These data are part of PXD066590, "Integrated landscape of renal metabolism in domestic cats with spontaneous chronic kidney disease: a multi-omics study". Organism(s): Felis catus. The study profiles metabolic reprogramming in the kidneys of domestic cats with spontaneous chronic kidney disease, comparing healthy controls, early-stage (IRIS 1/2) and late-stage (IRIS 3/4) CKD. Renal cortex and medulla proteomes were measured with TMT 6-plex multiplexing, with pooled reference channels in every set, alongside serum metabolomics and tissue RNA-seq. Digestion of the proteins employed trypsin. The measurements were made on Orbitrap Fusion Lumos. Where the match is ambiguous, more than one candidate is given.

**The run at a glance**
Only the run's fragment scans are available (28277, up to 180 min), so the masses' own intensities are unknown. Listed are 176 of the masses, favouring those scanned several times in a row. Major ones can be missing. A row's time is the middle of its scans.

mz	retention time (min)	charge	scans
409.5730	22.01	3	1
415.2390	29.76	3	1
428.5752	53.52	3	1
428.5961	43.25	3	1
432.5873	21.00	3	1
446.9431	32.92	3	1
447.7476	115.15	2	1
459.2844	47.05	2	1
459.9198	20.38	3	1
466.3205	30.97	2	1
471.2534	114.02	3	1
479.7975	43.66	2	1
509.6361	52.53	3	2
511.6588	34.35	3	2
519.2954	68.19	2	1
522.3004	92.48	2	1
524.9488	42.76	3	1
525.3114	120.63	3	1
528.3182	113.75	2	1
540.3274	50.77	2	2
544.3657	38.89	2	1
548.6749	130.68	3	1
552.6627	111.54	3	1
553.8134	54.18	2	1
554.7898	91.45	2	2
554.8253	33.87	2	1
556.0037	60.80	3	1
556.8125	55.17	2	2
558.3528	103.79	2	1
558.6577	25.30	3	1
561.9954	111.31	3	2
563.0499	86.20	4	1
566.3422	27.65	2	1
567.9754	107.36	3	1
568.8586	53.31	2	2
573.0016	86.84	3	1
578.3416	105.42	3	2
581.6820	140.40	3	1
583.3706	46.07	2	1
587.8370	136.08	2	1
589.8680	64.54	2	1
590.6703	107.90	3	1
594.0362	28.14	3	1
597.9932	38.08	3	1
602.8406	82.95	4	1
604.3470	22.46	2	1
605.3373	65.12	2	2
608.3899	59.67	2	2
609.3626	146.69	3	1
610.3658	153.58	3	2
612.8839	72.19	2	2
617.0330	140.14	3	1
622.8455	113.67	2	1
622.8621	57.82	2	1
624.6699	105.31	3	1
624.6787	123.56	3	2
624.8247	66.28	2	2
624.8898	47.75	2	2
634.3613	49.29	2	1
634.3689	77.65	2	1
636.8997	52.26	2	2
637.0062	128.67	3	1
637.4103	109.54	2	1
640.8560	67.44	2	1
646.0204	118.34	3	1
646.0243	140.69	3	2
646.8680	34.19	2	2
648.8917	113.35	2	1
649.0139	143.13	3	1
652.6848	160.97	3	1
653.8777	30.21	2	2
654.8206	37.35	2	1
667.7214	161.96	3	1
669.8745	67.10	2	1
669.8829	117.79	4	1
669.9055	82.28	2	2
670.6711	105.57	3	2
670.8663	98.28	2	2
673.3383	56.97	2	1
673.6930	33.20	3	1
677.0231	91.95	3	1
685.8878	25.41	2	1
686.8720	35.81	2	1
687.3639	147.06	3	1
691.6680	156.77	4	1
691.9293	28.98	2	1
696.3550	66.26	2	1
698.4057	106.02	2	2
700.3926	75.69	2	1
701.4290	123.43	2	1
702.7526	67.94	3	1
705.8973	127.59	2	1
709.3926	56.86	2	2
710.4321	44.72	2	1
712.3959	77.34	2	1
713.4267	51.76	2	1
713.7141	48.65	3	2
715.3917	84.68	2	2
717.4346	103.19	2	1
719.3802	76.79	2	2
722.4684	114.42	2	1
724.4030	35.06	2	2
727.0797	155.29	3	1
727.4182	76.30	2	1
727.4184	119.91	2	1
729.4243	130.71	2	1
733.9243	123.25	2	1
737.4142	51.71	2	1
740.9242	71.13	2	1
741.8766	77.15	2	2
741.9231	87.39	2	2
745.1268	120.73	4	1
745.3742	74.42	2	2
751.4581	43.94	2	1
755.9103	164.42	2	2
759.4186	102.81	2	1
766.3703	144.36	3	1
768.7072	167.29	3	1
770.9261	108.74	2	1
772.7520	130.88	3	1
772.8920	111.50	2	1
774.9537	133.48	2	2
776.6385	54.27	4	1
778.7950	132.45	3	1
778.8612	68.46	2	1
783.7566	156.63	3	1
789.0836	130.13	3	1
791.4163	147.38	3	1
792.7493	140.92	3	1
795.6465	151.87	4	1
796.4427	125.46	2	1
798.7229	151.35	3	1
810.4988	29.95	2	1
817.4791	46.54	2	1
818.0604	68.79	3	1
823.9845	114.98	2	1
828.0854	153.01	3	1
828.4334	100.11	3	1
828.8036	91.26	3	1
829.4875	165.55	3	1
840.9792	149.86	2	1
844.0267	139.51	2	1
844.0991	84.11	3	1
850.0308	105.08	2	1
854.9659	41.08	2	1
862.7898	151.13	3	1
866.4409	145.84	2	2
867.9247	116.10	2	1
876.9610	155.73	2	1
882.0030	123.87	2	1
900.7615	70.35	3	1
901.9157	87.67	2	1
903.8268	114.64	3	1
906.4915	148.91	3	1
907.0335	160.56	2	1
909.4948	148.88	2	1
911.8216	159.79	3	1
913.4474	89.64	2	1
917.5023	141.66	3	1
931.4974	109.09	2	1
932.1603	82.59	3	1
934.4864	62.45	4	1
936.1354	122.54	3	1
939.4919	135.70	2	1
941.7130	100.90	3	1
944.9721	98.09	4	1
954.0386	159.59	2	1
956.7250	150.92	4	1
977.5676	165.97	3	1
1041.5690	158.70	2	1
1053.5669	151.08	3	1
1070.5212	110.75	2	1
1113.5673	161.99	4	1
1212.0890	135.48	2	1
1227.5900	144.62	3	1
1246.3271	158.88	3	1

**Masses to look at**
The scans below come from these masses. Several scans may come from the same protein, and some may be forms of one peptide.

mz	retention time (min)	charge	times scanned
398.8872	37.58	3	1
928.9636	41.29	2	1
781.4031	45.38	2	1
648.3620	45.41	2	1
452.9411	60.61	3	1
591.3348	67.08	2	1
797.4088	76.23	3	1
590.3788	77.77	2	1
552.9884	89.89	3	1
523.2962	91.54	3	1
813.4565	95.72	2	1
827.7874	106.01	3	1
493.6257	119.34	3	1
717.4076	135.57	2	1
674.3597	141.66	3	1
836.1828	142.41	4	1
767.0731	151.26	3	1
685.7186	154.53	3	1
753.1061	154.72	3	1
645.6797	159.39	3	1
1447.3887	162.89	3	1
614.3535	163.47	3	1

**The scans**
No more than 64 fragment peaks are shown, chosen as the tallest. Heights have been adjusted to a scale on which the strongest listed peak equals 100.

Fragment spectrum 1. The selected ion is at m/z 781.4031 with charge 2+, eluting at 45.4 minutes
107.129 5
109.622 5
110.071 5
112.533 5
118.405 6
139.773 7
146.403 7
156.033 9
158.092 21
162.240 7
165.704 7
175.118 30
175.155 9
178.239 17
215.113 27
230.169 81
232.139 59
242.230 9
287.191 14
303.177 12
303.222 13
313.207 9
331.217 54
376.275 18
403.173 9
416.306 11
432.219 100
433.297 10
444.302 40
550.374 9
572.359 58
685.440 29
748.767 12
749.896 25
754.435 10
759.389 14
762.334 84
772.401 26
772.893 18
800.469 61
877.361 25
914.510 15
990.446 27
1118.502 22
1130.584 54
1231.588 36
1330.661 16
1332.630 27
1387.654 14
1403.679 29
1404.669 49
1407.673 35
Assigned peaks: 158.09 y1-NH3; 175.12 y1; 215.11 y2-NH3; 230.17 intact tag; 232.14 y2; 303.22 a1; 331.22 b1; 416.31 a2; 432.22 y4; 444.30 b2; 572.36 b3; 685.44 b4; 762.33 y7; 772.40 prec-H2O++; 772.89 prec-NH3++; 800.47 b5; 877.36 y8; 914.51 b6; 990.45 y9; 1118.50 y10; 1130.58 b8; 1231.59 y11; 1330.66 b10
Match: [TMT6plex]-TIQIDNTDAEGR
Match confidence: 99%
From: Cytosol aminopeptidase (LAP3, A0ABI7ZFA4)

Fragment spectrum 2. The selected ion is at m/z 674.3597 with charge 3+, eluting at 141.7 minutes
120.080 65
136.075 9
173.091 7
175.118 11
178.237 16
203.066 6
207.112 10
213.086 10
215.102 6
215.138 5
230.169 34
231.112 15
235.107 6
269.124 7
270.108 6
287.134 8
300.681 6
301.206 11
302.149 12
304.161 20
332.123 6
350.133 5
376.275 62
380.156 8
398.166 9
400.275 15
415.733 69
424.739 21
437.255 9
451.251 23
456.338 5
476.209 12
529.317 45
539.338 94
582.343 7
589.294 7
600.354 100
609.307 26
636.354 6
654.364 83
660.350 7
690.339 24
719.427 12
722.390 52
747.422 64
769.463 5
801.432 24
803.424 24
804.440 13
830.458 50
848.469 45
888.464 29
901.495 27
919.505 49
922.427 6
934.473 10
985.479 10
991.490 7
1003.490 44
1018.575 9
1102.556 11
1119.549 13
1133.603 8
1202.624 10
Assigned peaks: 120.08 Imm-F; 136.08 Imm-Y; 173.09 internal TA; 203.07 internal DS; 207.11 internal SF-CO; 215.10 internal VD; 230.17 intact tag; 235.11 internal SF; 301.21 b1; 332.12 internal DSF-H2O; 350.13 internal DSF; 376.28 y1; 400.28 b2; 529.32 b3; 539.34 y2; 582.34 b4-H2O; 600.35 b4; 636.35 y3-H2O; 654.36 y3; 719.43 a5; 747.42 b5; 801.43 y4; 830.46 b6-H2O; 848.47 b6; 888.46 y5; 901.50 b7-H2O; 919.51 b7; 985.48 y6-H2O; 1003.49 y6; 1018.58 b8; 1102.56 y7; 1133.60 b9; 1202.62 b10-H2O
Match: [TMT6plex]-AVEAFTAVDSFDYK[TMT6plex]
Match confidence: 99%
From: Parvalbumin alpha (PVALB, P80079)

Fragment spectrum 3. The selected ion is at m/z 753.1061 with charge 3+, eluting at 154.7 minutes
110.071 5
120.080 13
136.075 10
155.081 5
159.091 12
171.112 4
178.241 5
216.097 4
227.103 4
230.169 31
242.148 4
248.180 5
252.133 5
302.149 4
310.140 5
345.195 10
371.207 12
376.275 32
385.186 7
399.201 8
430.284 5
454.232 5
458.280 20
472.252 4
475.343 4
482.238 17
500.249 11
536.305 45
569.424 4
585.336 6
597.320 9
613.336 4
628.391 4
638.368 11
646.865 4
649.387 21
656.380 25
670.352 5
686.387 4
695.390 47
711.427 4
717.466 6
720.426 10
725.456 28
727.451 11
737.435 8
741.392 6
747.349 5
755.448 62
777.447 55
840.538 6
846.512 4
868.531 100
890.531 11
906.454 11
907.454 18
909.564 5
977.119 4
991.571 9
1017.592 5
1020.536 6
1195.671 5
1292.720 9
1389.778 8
Assigned peaks: 120.08 Imm-F; 155.08 internal PG; 171.11 internal IG; 230.17 intact tag; 242.15 internal IGA; 252.13 internal PPG; 302.15 internal PGF; 345.20 b1; 376.28 y1; 399.20 internal PPGF; 430.28 a2; 458.28 b2; 500.25 internal PPGFT; 536.31 y2; 613.34 internal PPGFTI; 638.37 b4-H2O; 646.87 y10++; 649.39 y3; 656.38 b4; 686.39 y11-H2O++; 695.39 y11++; 720.43 y4; 727.45 a5; 737.44 b5-H2O; 755.45 b5; 777.45 y5; 840.54 a6; 868.53 b6; 890.53 y6; 991.57 y7; 1195.67 y9; 1292.72 y10; 1389.78 y11
Match: [TMT6plex]-DLPTVLPPGFTIGAIC[Carbamidomethyl]K[TMT6plex]
Match confidence: 99%
From: Porphobilinogen deaminase (HMBS, D3W810)

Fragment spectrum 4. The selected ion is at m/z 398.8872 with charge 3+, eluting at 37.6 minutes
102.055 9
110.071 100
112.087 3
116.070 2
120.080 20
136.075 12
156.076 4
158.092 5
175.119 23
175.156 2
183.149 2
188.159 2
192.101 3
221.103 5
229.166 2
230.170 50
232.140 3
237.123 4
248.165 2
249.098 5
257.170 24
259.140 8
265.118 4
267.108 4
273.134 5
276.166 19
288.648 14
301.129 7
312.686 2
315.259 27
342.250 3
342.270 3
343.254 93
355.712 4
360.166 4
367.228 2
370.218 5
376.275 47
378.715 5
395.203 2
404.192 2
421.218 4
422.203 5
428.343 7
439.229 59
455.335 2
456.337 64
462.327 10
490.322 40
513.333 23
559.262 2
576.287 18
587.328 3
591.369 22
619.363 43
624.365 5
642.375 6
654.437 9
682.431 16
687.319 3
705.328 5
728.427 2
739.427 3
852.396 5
Assigned peaks: 102.06 Imm-E; 110.07 Imm-H; 112.09 Imm-R-NH3; 120.08 Imm-F; 136.08 Imm-Y; 158.09 y1-NH3; 175.12 y1; 230.17 intact tag; 237.12 internal YT-CO; 249.10 internal EH-H2O; 259.14 y2-NH3; 265.12 internal YT; 267.11 internal EH; 273.13 internal HY-CO; 276.17 y2; 288.65 y4++; 301.13 internal HY; 315.26 a1; 343.25 b1; 378.72 b4++; 421.22 y3-H2O; 422.20 y3-NH3; 439.23 y3; 462.33 a2; 490.32 b2; 559.26 y4-NH3; 576.29 y4; 591.37 a3; 619.36 b3; 687.32 y5-H2O; 705.33 y5; 852.40 y6
Match: [TMT6plex]-LFEHYTR
Match confidence: 99%
From: Cytosol aminopeptidase (LAP3, A0ABI7ZFA4)

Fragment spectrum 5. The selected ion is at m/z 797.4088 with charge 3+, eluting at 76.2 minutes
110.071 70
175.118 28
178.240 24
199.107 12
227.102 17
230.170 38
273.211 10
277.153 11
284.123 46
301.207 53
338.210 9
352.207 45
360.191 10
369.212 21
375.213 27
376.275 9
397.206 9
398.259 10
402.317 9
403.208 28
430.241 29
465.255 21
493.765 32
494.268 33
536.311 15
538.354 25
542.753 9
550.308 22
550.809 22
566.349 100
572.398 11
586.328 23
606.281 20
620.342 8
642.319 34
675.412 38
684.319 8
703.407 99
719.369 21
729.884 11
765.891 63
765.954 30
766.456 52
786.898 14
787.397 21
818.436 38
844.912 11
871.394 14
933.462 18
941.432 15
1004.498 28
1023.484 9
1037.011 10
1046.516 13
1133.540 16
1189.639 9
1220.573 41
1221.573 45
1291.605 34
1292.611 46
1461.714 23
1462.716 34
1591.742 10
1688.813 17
Assigned peaks: 110.07 Imm-H; 175.12 y1; 199.11 internal PE-CO; 227.10 internal PE; 230.17 intact tag; 273.21 a1; 284.12 internal PEG; 301.21 b1; 352.21 b5++; 360.19 y6++; 397.21 internal PEGL; 398.26 b2; 403.21 internal PPAH; 465.26 b7++; 493.77 b8++; 494.27 b8++ isotope; 538.35 a4; 550.31 b9++; 550.81 b9++ isotope; 566.35 b4; 606.28 y5; 620.34 b11-H2O++; 675.41 a5; 703.41 b5; 719.37 y6; 786.90 b14++; 787.40 b14++ isotope; 818.44 y7; 933.46 y8; 1004.50 y9; 1133.54 y10; 1220.57 y11; 1221.57 y11 isotope; 1291.61 y12; 1292.61 y12 isotope; 1461.71 y14; 1462.72 y14 isotope
Match: [TMT6plex]-APPAHPEGLASEADVLSSQER
Match confidence: 99%
From: A kinase-anchoring proteins AKAP-5 and AKAP-12 calmodulin (CaM)-binding domain-containing protein (AKAP12, A0ABI7Y1Y1)

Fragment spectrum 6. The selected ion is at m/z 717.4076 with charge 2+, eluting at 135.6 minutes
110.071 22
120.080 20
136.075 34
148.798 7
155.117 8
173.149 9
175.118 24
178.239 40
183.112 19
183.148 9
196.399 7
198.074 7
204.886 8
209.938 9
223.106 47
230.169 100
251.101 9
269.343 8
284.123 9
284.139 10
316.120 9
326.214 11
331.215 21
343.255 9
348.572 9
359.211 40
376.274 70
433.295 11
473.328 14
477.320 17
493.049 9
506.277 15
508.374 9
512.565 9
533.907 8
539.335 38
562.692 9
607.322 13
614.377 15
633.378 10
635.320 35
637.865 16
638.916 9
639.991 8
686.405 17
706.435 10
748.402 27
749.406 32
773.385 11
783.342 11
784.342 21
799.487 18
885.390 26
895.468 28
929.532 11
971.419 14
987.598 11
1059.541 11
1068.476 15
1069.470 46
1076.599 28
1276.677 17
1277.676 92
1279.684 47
Assigned peaks: 120.08 Imm-F; 136.08 Imm-Y; 230.17 intact tag; 331.22 a1; 359.21 b1; 376.27 y1; 506.28 b2; 539.34 y2; 607.32 a3; 635.32 b3; 686.41 y3; 748.40 b4; 799.49 y4; 895.47 b5
Match: [TMT6plex]-EFELFYK[TMT6plex]
Match confidence: 99%
From: P-type domain-containing protein (MGAM, A0ABI7Z024)

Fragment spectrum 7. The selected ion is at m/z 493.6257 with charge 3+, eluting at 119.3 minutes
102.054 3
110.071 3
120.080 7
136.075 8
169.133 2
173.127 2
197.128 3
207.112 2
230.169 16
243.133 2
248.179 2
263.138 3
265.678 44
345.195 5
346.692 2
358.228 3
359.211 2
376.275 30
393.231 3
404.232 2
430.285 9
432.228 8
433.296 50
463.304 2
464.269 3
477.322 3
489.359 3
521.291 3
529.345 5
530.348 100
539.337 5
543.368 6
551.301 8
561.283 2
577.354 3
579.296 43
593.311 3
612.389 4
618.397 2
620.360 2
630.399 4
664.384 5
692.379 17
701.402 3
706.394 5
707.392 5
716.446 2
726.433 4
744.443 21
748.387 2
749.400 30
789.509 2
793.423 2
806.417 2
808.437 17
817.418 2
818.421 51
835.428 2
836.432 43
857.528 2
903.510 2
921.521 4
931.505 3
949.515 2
Assigned peaks: 120.08 Imm-F; 230.17 intact tag; 265.68 y3++; 345.20 b1; 376.28 y1; 404.23 a2; 432.23 b2; 433.30 y2; 530.35 y3; 551.30 a3; 561.28 b3-H2O; 579.30 b3; 664.38 a4; 692.38 b4; 749.40 b5; 808.44 a6; 818.42 b6-H2O; 836.43 b6; 921.52 a7; 931.51 b7-H2O; 949.52 b7
Match: [TMT6plex]-DSFLGSIPGK[TMT6plex]
Match confidence: 99%
From: isoleucine--tRNA ligase (IARS2, A0ABI7W322)

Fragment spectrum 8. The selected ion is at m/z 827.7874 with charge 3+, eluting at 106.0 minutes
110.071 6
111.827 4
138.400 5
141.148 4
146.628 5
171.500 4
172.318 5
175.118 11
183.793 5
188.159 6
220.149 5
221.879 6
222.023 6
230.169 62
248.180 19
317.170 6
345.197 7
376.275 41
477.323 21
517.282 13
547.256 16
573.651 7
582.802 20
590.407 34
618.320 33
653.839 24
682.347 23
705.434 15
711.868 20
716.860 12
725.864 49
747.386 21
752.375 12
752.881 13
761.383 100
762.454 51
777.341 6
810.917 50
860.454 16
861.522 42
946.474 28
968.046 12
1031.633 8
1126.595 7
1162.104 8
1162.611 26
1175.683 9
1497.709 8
Assigned peaks: 230.17 intact tag; 345.20 b1; 376.28 y1; 477.32 y2; 517.28 b5++; 547.26 b3; 582.80 b6++; 590.41 y3; 618.32 b7++; 653.84 b8++; 682.35 b9++; 705.43 y4; 716.86 b10-H2O++; 725.86 b10++; 752.38 b11-H2O++; 752.88 b11-H2O++ isotope; 761.38 b11++; 762.45 y5; 810.92 b12++; 860.45 b13++; 861.52 y6; 946.47 b15++; 968.05 y15++; 1031.63 y8; 1175.68 y10
Match: [TMT6plex]-DSDK[TMT6plex]EMAAGSAVVGDITK[TMT6plex]
Match confidence: 99%
From: A kinase-anchoring proteins AKAP-5 and AKAP-12 calmodulin (CaM)-binding domain-containing protein (AKAP12, A0ABI7Y1Y1)

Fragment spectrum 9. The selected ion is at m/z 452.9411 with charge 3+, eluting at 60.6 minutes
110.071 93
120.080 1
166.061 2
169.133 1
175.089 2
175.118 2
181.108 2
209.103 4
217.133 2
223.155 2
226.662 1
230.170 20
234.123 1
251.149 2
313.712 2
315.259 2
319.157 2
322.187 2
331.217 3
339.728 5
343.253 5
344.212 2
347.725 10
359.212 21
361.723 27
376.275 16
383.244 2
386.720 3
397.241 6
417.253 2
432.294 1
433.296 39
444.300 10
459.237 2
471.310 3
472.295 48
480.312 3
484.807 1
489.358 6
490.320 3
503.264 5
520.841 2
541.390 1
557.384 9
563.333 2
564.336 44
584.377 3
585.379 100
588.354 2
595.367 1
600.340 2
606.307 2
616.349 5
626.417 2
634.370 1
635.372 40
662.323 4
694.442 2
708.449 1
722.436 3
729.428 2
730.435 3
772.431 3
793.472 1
Assigned peaks: 110.07 Imm-H; 181.11 internal HA-CO; 209.10 internal HA; 223.16 internal LH-CO; 230.17 intact tag; 251.15 internal LH; 322.19 internal LHA; 331.22 a1; 359.21 b1; 361.72 b4++; 376.28 y1; 386.72 y5++; 397.24 b5++; 433.30 y2; 444.30 a2; 472.30 b2; 557.38 a3; 564.34 y3; 585.38 b3; 635.37 y4; 694.44 a4; 722.44 b4; 772.43 y5; 793.47 b5
Match: [TMT6plex]-EILHAMGK[TMT6plex]
Match confidence: 99%
From: Amine oxidase (MAOB, A0ABI7VS46)

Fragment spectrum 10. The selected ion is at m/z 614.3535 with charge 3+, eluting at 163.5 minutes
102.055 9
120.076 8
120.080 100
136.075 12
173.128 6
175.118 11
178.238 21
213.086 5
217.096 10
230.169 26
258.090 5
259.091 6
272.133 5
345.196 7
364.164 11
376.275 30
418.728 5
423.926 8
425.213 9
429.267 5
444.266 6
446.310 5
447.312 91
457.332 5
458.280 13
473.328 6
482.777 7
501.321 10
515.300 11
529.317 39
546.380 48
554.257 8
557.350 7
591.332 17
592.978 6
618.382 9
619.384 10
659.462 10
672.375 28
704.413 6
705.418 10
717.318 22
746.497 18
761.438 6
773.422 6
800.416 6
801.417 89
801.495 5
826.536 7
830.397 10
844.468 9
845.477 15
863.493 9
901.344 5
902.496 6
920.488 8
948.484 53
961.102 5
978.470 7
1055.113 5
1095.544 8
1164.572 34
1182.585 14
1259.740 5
Assigned peaks: 102.06 Imm-E; 120.08 Imm-F; 230.17 intact tag; 376.28 y1; 447.31 y2; 458.28 b2; 546.38 y3; 557.35 b3; 659.46 y4; 672.38 b4; 746.50 y5; 773.42 a5; 801.42 b5; 920.49 a6; 948.48 b6; 1095.54 b7; 1164.57 b8-H2O; 1182.59 b8
Match: [TMT6plex]-IDVDEFFSLVAK[TMT6plex]
Match confidence: 99%
From: Parvalbumin alpha (PVALB, P80079)

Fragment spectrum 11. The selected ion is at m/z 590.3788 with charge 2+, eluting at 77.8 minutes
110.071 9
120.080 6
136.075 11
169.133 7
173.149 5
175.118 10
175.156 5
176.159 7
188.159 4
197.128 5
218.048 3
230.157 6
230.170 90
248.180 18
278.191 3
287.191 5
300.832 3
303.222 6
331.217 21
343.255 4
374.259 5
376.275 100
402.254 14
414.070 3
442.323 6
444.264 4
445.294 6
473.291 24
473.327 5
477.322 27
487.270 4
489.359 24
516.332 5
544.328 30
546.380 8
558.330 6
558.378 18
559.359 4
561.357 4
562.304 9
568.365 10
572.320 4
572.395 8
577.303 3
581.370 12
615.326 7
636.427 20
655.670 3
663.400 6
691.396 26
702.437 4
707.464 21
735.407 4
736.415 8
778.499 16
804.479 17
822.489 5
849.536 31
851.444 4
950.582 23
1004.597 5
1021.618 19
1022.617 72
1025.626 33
Assigned peaks: 120.08 Imm-F; 230.17 intact tag; 303.22 a1; 331.22 b1; 374.26 a2; 376.28 y1; 402.25 b2; 445.29 a3; 473.29 b3; 489.36 y2; 516.33 a4; 544.33 b4; 581.37 prec-H2O++; 636.43 y3; 663.40 a5; 691.40 b5; 707.46 y4; 778.50 y5; 804.48 b6; 849.54 y6
Match: [TMT6plex]-TAAAFLK[TMT6plex]
Match confidence: 99%
From: Cytosol aminopeptidase (LAP3, A0ABI7ZFA4)

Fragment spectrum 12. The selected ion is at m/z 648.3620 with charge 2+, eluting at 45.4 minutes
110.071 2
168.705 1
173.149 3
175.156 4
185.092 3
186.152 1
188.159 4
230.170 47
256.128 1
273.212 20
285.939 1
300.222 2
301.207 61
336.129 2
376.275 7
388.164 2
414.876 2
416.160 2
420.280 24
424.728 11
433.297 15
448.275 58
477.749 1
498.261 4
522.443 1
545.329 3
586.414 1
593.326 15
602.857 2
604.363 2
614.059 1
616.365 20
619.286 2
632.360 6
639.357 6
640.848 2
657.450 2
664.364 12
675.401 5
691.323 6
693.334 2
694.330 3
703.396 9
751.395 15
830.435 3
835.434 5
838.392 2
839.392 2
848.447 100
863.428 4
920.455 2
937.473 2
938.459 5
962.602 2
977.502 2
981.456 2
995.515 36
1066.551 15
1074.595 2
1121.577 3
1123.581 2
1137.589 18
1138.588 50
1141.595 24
Assigned peaks: 185.09 internal PS; 230.17 intact tag; 256.13 internal PSA; 273.21 a1; 301.21 b1; 376.28 y1; 416.16 internal PSAC[Carbamidomethyl]; 420.28 a2; 424.73 y6++; 433.30 y2; 448.28 b2; 498.26 y7++; 545.33 b3; 593.33 y3; 604.36 a4; 632.36 b4; 639.36 prec-H2O++; 664.36 y4; 675.40 a5; 703.40 b5; 751.40 y5; 830.44 y6-H2O; 835.43 a6; 848.45 y6; 863.43 b6; 920.46 b7; 977.50 y7-H2O; 995.52 y7
Match: [TMT6plex]-AFPSAC[Carbamidomethyl]GK[TMT6plex]
Match confidence: 99%
From: phosphoenolpyruvate carboxykinase (GTP) (PCK2, A0ABI7ZXR9)

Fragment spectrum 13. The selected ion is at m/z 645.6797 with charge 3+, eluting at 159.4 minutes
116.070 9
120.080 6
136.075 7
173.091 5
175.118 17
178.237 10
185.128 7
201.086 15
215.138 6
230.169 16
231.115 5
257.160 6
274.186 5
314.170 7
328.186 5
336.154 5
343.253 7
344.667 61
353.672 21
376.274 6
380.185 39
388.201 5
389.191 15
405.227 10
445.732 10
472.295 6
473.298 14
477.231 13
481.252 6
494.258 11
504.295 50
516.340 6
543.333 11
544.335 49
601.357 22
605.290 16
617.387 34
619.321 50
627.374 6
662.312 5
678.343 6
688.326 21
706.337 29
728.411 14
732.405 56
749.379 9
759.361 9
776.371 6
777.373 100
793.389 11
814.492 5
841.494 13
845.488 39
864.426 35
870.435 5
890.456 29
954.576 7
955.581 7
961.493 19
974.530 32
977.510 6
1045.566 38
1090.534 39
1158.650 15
Assigned peaks: 173.09 internal TA; 175.12 y1; 185.13 internal AL; 201.09 internal AE; 230.17 intact tag; 231.12 internal VM; 257.16 y2-NH3; 274.19 y2; 314.17 internal LAE; 328.19 internal LDV; 388.20 y3-NH3; 405.23 y3; 477.23 b2; 504.30 y4; 605.29 b3; 619.32 y5; 678.34 a4; 688.33 b4-H2O; 706.34 b4; 732.41 y6; 749.38 a5; 759.36 b5-H2O; 777.37 b5; 845.49 y7; 890.46 b6; 961.49 b7; 974.53 y8; 1045.57 y9; 1090.53 b8; 1158.65 y10
Match: [TMT6plex]-SC[Carbamidomethyl]QTALAEILDVMVR
Match confidence: 99%
From: isoleucine--tRNA ligase (IARS2, A0ABI7W322)

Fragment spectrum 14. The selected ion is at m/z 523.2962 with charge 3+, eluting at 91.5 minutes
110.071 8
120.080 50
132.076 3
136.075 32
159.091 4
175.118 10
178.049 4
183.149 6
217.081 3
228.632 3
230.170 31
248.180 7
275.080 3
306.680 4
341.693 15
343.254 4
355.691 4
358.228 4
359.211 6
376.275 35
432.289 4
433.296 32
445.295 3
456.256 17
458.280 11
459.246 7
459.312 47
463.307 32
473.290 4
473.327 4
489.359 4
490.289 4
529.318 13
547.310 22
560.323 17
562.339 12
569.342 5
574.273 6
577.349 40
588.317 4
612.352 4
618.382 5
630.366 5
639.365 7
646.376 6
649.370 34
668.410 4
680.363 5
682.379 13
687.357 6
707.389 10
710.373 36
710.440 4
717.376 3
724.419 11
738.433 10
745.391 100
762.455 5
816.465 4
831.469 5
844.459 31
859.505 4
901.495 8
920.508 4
Assigned peaks: 120.08 Imm-F; 217.08 internal TD; 230.17 intact tag; 359.21 b1; 376.28 y1; 445.30 y2-H2O; 458.28 b2; 463.31 y2; 529.32 b3; 560.32 y3-NH3; 577.35 y3; 612.35 b4-H2O; 630.37 b4; 707.39 y4-NH3; 724.42 y4; 745.39 b5; 816.47 a6; 844.46 b6; 920.51 y6-H2O
Match: [TMT6plex]-EVATDVFNSK[TMT6plex]
Match confidence: 99%
From: Tumor necrosis factor alpha-induced protein 8 (TNFAIP8L3, A0ABI7YGM0)

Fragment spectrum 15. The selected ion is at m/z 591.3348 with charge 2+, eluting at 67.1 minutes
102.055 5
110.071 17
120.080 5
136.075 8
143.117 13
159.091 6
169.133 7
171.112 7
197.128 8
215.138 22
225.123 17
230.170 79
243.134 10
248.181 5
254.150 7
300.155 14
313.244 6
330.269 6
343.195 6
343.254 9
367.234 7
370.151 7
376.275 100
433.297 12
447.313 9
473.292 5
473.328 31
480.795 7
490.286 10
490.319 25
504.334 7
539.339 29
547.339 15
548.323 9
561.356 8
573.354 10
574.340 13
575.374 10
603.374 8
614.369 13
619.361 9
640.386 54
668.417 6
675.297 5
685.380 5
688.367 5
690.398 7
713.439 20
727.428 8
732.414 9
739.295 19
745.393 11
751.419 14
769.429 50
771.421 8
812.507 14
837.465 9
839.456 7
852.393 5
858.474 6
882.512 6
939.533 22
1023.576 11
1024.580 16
Assigned peaks: 102.06 a1; 136.08 Imm-Y; 215.14 a2; 225.12 b2-H2O; 230.17 intact tag; 243.13 b2; 300.16 b3; 376.28 y1; 539.34 y2; 640.39 y3; 751.42 y4-H2O; 769.43 y4; 882.51 y5; 939.53 y6
Match: ELGLETYK[TMT6plex]
Match confidence: 99%
From: Amine oxidase (MAOB, A0ABI7VS46)

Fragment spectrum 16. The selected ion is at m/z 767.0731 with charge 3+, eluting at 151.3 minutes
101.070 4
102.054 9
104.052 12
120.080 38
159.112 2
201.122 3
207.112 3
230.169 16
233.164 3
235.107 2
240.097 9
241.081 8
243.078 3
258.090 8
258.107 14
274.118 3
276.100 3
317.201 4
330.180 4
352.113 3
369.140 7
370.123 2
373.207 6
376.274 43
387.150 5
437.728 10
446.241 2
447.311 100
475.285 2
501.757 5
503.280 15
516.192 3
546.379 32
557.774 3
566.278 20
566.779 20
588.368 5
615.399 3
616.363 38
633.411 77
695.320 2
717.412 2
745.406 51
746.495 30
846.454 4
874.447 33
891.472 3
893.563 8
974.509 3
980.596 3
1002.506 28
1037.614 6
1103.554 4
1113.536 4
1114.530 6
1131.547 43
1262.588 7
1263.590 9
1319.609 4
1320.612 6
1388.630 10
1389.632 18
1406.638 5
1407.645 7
Assigned peaks: 101.07 Imm-Q; 102.05 Imm-E; 104.05 Imm-M; 120.08 Imm-F; 201.12 internal LS; 207.11 internal SF-CO; 230.17 intact tag; 235.11 internal SF; 240.10 internal EQ-H2O; 258.09 internal MGS-H2O; 258.11 internal EQ; 276.10 internal MGS; 317.20 b1; 369.14 internal EEQ-H2O; 376.27 y1; 387.15 internal EEQ; 447.31 y2; 475.29 a2; 503.28 b2; 516.19 internal EEQE; 546.38 y3; 588.37 a3; 615.40 y4-H2O; 616.36 b3; 633.41 y4; 717.41 a4; 745.41 b4; 746.50 y5; 846.45 a5; 874.45 b5; 893.56 y6; 974.51 a6; 980.60 y7; 1002.51 b6; 1037.61 y8; 1103.55 a7; 1113.54 b7-H2O; 1114.53 b7-NH3; 1131.55 b7; 1262.59 b8; 1263.59 b8 isotope; 1319.61 b9; 1320.61 b9 isotope; 1388.63 b10-H2O; 1389.63 b10-H2O isotope; 1406.64 b10; 1407.65 b10 isotope
Match: [TMT6plex]-SWIEEQEMGSFLSVAK[TMT6plex]
Match confidence: 99%
From: Cytosol aminopeptidase (LAP3, A0ABI7ZFA4)

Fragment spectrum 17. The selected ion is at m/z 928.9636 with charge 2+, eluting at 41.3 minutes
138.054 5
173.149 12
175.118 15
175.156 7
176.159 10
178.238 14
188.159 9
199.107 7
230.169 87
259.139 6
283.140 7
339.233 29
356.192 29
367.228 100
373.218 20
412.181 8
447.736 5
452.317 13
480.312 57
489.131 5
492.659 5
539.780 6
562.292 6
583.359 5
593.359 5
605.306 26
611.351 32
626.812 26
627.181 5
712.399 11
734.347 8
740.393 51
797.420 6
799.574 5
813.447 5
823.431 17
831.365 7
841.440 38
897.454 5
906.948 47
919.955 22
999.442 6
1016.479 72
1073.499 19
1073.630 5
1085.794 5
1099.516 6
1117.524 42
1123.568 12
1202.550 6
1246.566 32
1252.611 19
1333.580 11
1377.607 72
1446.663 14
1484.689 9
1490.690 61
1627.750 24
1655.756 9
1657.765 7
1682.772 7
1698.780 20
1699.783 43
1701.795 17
Assigned peaks: 175.12 y1; 199.11 internal TP; 230.17 intact tag; 259.14 y2-NH3; 283.14 internal PAN; 339.23 a1; 356.19 y3-NH3; 367.23 b1; 373.22 y3; 412.18 internal PANE; 452.32 a2; 480.31 b2; 562.29 b8++; 583.36 a3; 605.31 y5; 611.35 b3; 626.81 b9++; 712.40 a4; 734.35 y6; 740.39 b4; 813.45 a5; 823.43 b5-H2O; 831.37 y7-NH3; 841.44 b5; 919.96 prec-H2O++; 1016.48 y9; 1099.52 y10-H2O; 1117.52 y10; 1123.57 b8; 1246.57 y11; 1252.61 b9; 1377.61 y12; 1484.69 b11; 1490.69 y13
Match: [TMT6plex]-HLMETPANEMTPTR
Match confidence: 99%
From: Cytosol aminopeptidase (LAP3, A0ABI7ZFA4)

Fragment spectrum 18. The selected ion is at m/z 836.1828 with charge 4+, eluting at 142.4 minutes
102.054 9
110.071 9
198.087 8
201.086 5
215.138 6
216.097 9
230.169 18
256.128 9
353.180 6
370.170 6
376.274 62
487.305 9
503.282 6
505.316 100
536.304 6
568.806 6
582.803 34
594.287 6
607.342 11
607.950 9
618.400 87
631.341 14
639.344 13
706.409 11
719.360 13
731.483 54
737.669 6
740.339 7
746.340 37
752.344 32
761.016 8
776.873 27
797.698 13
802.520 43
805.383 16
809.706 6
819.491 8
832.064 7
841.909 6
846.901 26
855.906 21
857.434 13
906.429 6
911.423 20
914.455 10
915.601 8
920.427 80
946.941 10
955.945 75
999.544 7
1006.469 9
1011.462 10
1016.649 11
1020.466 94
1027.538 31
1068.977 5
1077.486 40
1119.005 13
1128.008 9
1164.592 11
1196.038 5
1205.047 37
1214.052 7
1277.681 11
Assigned peaks: 102.05 Imm-E; 110.07 Imm-H; 198.09 internal NT-H2O; 201.09 internal EA; 215.14 internal TL; 216.10 internal NT; 230.17 intact tag; 376.27 y1; 487.31 y2-H2O; 503.28 b2; 505.32 y2; 582.80 b8++; 618.40 y3; 631.34 b3; 639.34 b9++; 719.36 b10++; 731.48 y4; 776.87 b11++; 802.52 y5; 805.38 b12++; 846.90 b13-H2O++; 855.91 b13++; 857.43 b5; 911.42 b14-H2O++; 914.46 b6; 915.60 y6; 920.43 b14++; 946.94 b15-H2O++; 955.95 b15++; 999.54 a7; 1011.46 b16-H2O++; 1016.65 y7; 1020.47 b16++; 1027.54 b7; 1068.98 b17-NH3++; 1077.49 b17++; 1119.01 b18-H2O++; 1128.01 b18++; 1164.59 b8; 1205.05 b20-H2O++; 1214.05 b20++; 1277.68 b9
Match: [TMT6plex]-LC[Carbamidomethyl]QPEGIHIC[Carbamidomethyl]DGTEAENTATLALLEK[TMT6plex]
Match confidence: 99%
From: phosphoenolpyruvate carboxykinase (GTP) (PCK2, A0ABI7ZXR9)

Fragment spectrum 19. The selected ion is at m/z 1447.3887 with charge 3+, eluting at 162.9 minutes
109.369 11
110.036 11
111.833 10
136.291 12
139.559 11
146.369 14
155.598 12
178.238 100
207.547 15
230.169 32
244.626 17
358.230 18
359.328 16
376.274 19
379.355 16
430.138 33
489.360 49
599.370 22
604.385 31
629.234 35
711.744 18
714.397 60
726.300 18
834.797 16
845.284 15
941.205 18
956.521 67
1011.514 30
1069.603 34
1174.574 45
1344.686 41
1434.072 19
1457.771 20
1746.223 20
Assigned peaks: 230.17 intact tag; 358.23 b1; 376.27 y1; 430.14 internal DPC[Carbamidomethyl]G; 489.36 y2; 599.37 b3; 604.39 y3; 629.23 internal PC[Carbamidomethyl]GDAQ; 714.40 b4; 956.52 b6; 1011.51 y6; 1069.60 b7; 1174.57 y7; 1344.69 y9; 1457.77 y10
Match: [TMT6plex]-QIQDLEISSVEVDPC[Carbamidomethyl]GDAQAAAEGAVLGLYEYDDLK[TMT6plex]
Match confidence: 90%
From: Cytosol aminopeptidase (LAP3, A0ABI7ZFA4)

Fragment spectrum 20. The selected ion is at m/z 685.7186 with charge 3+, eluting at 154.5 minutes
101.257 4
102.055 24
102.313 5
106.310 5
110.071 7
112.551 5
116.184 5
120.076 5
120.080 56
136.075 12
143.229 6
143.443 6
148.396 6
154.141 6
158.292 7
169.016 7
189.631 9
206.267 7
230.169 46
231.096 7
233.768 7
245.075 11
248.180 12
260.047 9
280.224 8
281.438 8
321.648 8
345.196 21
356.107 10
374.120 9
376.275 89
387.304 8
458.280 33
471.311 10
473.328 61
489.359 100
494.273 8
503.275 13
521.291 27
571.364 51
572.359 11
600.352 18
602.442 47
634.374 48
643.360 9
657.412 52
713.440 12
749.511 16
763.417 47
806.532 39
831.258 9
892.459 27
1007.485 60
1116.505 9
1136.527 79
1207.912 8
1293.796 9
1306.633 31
Assigned peaks: 102.06 Imm-E; 120.08 Imm-F; 230.17 intact tag; 245.08 internal ED; 356.11 internal EED-H2O; 374.12 internal EED; 376.28 y1; 489.36 y2; 503.28 b3-H2O; 521.29 b3; 602.44 y3; 634.37 b4; 749.51 y4; 763.42 b5; 806.53 y5; 892.46 b6; 1007.49 b7; 1136.53 b8; 1306.63 b10
Match: [TMT6plex]-SGFIEEDELGFILK[TMT6plex]
Match confidence: 99%
From: Parvalbumin alpha (PVALB, P80079)

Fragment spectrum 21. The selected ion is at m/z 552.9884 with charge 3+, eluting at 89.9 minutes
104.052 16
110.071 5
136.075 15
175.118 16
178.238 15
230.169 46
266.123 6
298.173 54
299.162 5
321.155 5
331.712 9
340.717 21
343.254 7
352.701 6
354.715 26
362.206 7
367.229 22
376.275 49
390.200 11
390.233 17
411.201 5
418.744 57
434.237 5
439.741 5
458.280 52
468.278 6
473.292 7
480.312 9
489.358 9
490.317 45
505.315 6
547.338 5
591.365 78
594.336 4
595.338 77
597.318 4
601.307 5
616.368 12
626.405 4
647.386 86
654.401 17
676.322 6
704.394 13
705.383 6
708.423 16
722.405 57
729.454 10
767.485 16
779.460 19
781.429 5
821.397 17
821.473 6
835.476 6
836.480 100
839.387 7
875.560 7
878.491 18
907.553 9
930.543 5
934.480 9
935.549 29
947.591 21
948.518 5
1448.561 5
Assigned peaks: 104.05 Imm-M; 110.07 Imm-H; 230.17 intact tag; 298.17 b3++; 352.70 y4-H2O++; 354.72 b4++; 367.23 b1; 376.28 y1; 390.23 b5++; 418.74 b6++; 468.28 b7++; 473.29 y2-NH3; 480.31 b2; 490.32 y2; 591.37 y3; 595.34 b3; 704.39 y4-H2O; 705.38 y4-NH3; 708.42 b4; 722.41 y4; 779.46 b5; 821.47 y5; 836.48 b6; 878.49 y6; 907.55 a7; 935.55 b7
Match: [TMT6plex]-HLDIAGVMTNK[TMT6plex]
Match confidence: 99%
From: Cytosol aminopeptidase (LAP3, A0ABI7ZFA4)

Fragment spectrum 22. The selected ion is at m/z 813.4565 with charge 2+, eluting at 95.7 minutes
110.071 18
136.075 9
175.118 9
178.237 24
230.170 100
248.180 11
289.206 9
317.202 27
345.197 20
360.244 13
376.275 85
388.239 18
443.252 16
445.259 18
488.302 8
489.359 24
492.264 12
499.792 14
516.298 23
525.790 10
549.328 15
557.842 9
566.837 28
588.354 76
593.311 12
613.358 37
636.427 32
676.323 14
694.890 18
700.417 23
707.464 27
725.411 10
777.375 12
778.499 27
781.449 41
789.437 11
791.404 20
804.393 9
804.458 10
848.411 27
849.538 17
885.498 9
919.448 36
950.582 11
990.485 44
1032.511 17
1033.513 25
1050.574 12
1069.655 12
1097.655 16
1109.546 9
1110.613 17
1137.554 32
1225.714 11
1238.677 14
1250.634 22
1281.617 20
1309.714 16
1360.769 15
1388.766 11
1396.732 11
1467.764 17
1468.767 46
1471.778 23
Compared with scan 11, this peptide measures about 446.16 Da heavier. The peaks in common include that scan's y1, y2, y3, y4, y5 and y6. Shifted by that mass: scan 11's b1 to 777.38 (b6 here), b2 to 848.41 (b7 here), b3 to 919.45 (b8 here), b4 to 990.49 (b9 here), b5 to 1137.55 (b10 here).
Assigned peaks: 230.17 intact tag; 289.21 a1; 317.20 b1; 360.24 a2; 376.28 y1; 388.24 b2; 445.26 b3; 488.30 a4; 489.36 y2; 516.30 b4; 636.43 y3; 676.32 b5; 707.46 y4; 777.38 b6; 778.50 y5; 804.46 prec-H2O++; 848.41 b7; 849.54 y6; 919.45 b8; 950.58 y7; 990.49 b9; 1110.61 y8; 1137.55 b10; 1238.68 y10; 1250.63 b11; 1309.71 y11
Match: [TMT6plex]-SAGAC[Carbamidomethyl]TAAAFLK[TMT6plex]
Match confidence: 99%
From: Cytosol aminopeptidase (LAP3, A0ABI7ZFA4)

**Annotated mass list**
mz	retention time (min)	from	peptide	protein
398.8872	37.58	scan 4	[TMT6plex]-LFEHYTR	LAP3
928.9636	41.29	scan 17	[TMT6plex]-HLMETPANEMTPTR	LAP3
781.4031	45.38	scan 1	[TMT6plex]-TIQIDNTDAEGR	LAP3
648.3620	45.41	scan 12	[TMT6plex]-AFPSAC[Carbamidomethyl]GK[TMT6plex]	PCK2
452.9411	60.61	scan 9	[TMT6plex]-EILHAMGK[TMT6plex]	MAOB
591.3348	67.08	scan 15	ELGLETYK[TMT6plex]	MAOB
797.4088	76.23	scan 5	[TMT6plex]-APPAHPEGLASEADVLSSQER	AKAP12
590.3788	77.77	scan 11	[TMT6plex]-TAAAFLK[TMT6plex]	LAP3
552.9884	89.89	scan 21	[TMT6plex]-HLDIAGVMTNK[TMT6plex]	LAP3
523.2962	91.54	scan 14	[TMT6plex]-EVATDVFNSK[TMT6plex]	TNFAIP8L3
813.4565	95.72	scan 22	[TMT6plex]-SAGAC[Carbamidomethyl]TAAAFLK[TMT6plex]	LAP3
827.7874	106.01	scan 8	[TMT6plex]-DSDK[TMT6plex]EMAAGSAVVGDITK[TMT6plex]	AKAP12
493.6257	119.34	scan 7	[TMT6plex]-DSFLGSIPGK[TMT6plex]	IARS2
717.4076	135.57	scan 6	[TMT6plex]-EFELFYK[TMT6plex]	MGAM
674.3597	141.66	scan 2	[TMT6plex]-AVEAFTAVDSFDYK[TMT6plex]	PVALB
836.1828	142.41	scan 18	[TMT6plex]-LC[Carbamidomethyl]QPEGIHIC[Carbamidomethyl]DGTEAENTATLALLEK[TMT6plex]	PCK2
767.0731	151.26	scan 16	[TMT6plex]-SWIEEQEMGSFLSVAK[TMT6plex]	LAP3
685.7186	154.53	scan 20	[TMT6plex]-SGFIEEDELGFILK[TMT6plex]	PVALB
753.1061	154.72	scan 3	[TMT6plex]-DLPTVLPPGFTIGAIC[Carbamidomethyl]K[TMT6plex]	HMBS
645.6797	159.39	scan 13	[TMT6plex]-SC[Carbamidomethyl]QTALAEILDVMVR	IARS2
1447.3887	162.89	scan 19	[TMT6plex]-QIQDLEISSVEVDPC[Carbamidomethyl]GDAQAAAEGAVLGLYEYDDLK[TMT6plex]	LAP3
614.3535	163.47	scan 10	[TMT6plex]-IDVDEFFSLVAK[TMT6plex]	PVALB

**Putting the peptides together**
- Scans 1, 4, 11, 16, 17, 19, 21 and 22: 8 peptides of Cytosol aminopeptidase (LAP3, A0ABI7ZFA4). These scans cover residues 131-166, 201-214, 238-253, 357-368, 434-440, 458-469 and 479-489 of its 519 residues.
- Scans 2, 10 and 20: 3 peptides of Parvalbumin alpha (PVALB, P80079). These scans cover residues 15-28, 56-69 and 98-109 of its 110 residues.
- Scans 5 and 8: 2 peptides of A kinase-anchoring proteins AKAP-5 and AKAP-12 calmodulin (CaM)-binding domain-containing protein (AKAP12, A0ABI7Y1Y1). These scans cover residues 21-38 and 383-403 of its 1675 residues.
- Scans 7 and 13: 2 peptides of isoleucine--tRNA ligase (IARS2, A0ABI7W322). These scans cover residues 845-859 and 914-923 of its 1040 residues.
- Scans 9 and 15: 2 peptides of Amine oxidase (MAOB, A0ABI7VS46). These scans cover residues 76-83 and 451-458 of its 522 residues.
- Scans 12 and 18: 2 peptides of phosphoenolpyruvate carboxykinase (GTP) (PCK2, A0ABI7ZXR9). These scans cover residues 54-79 and 301-308 of its 640 residues.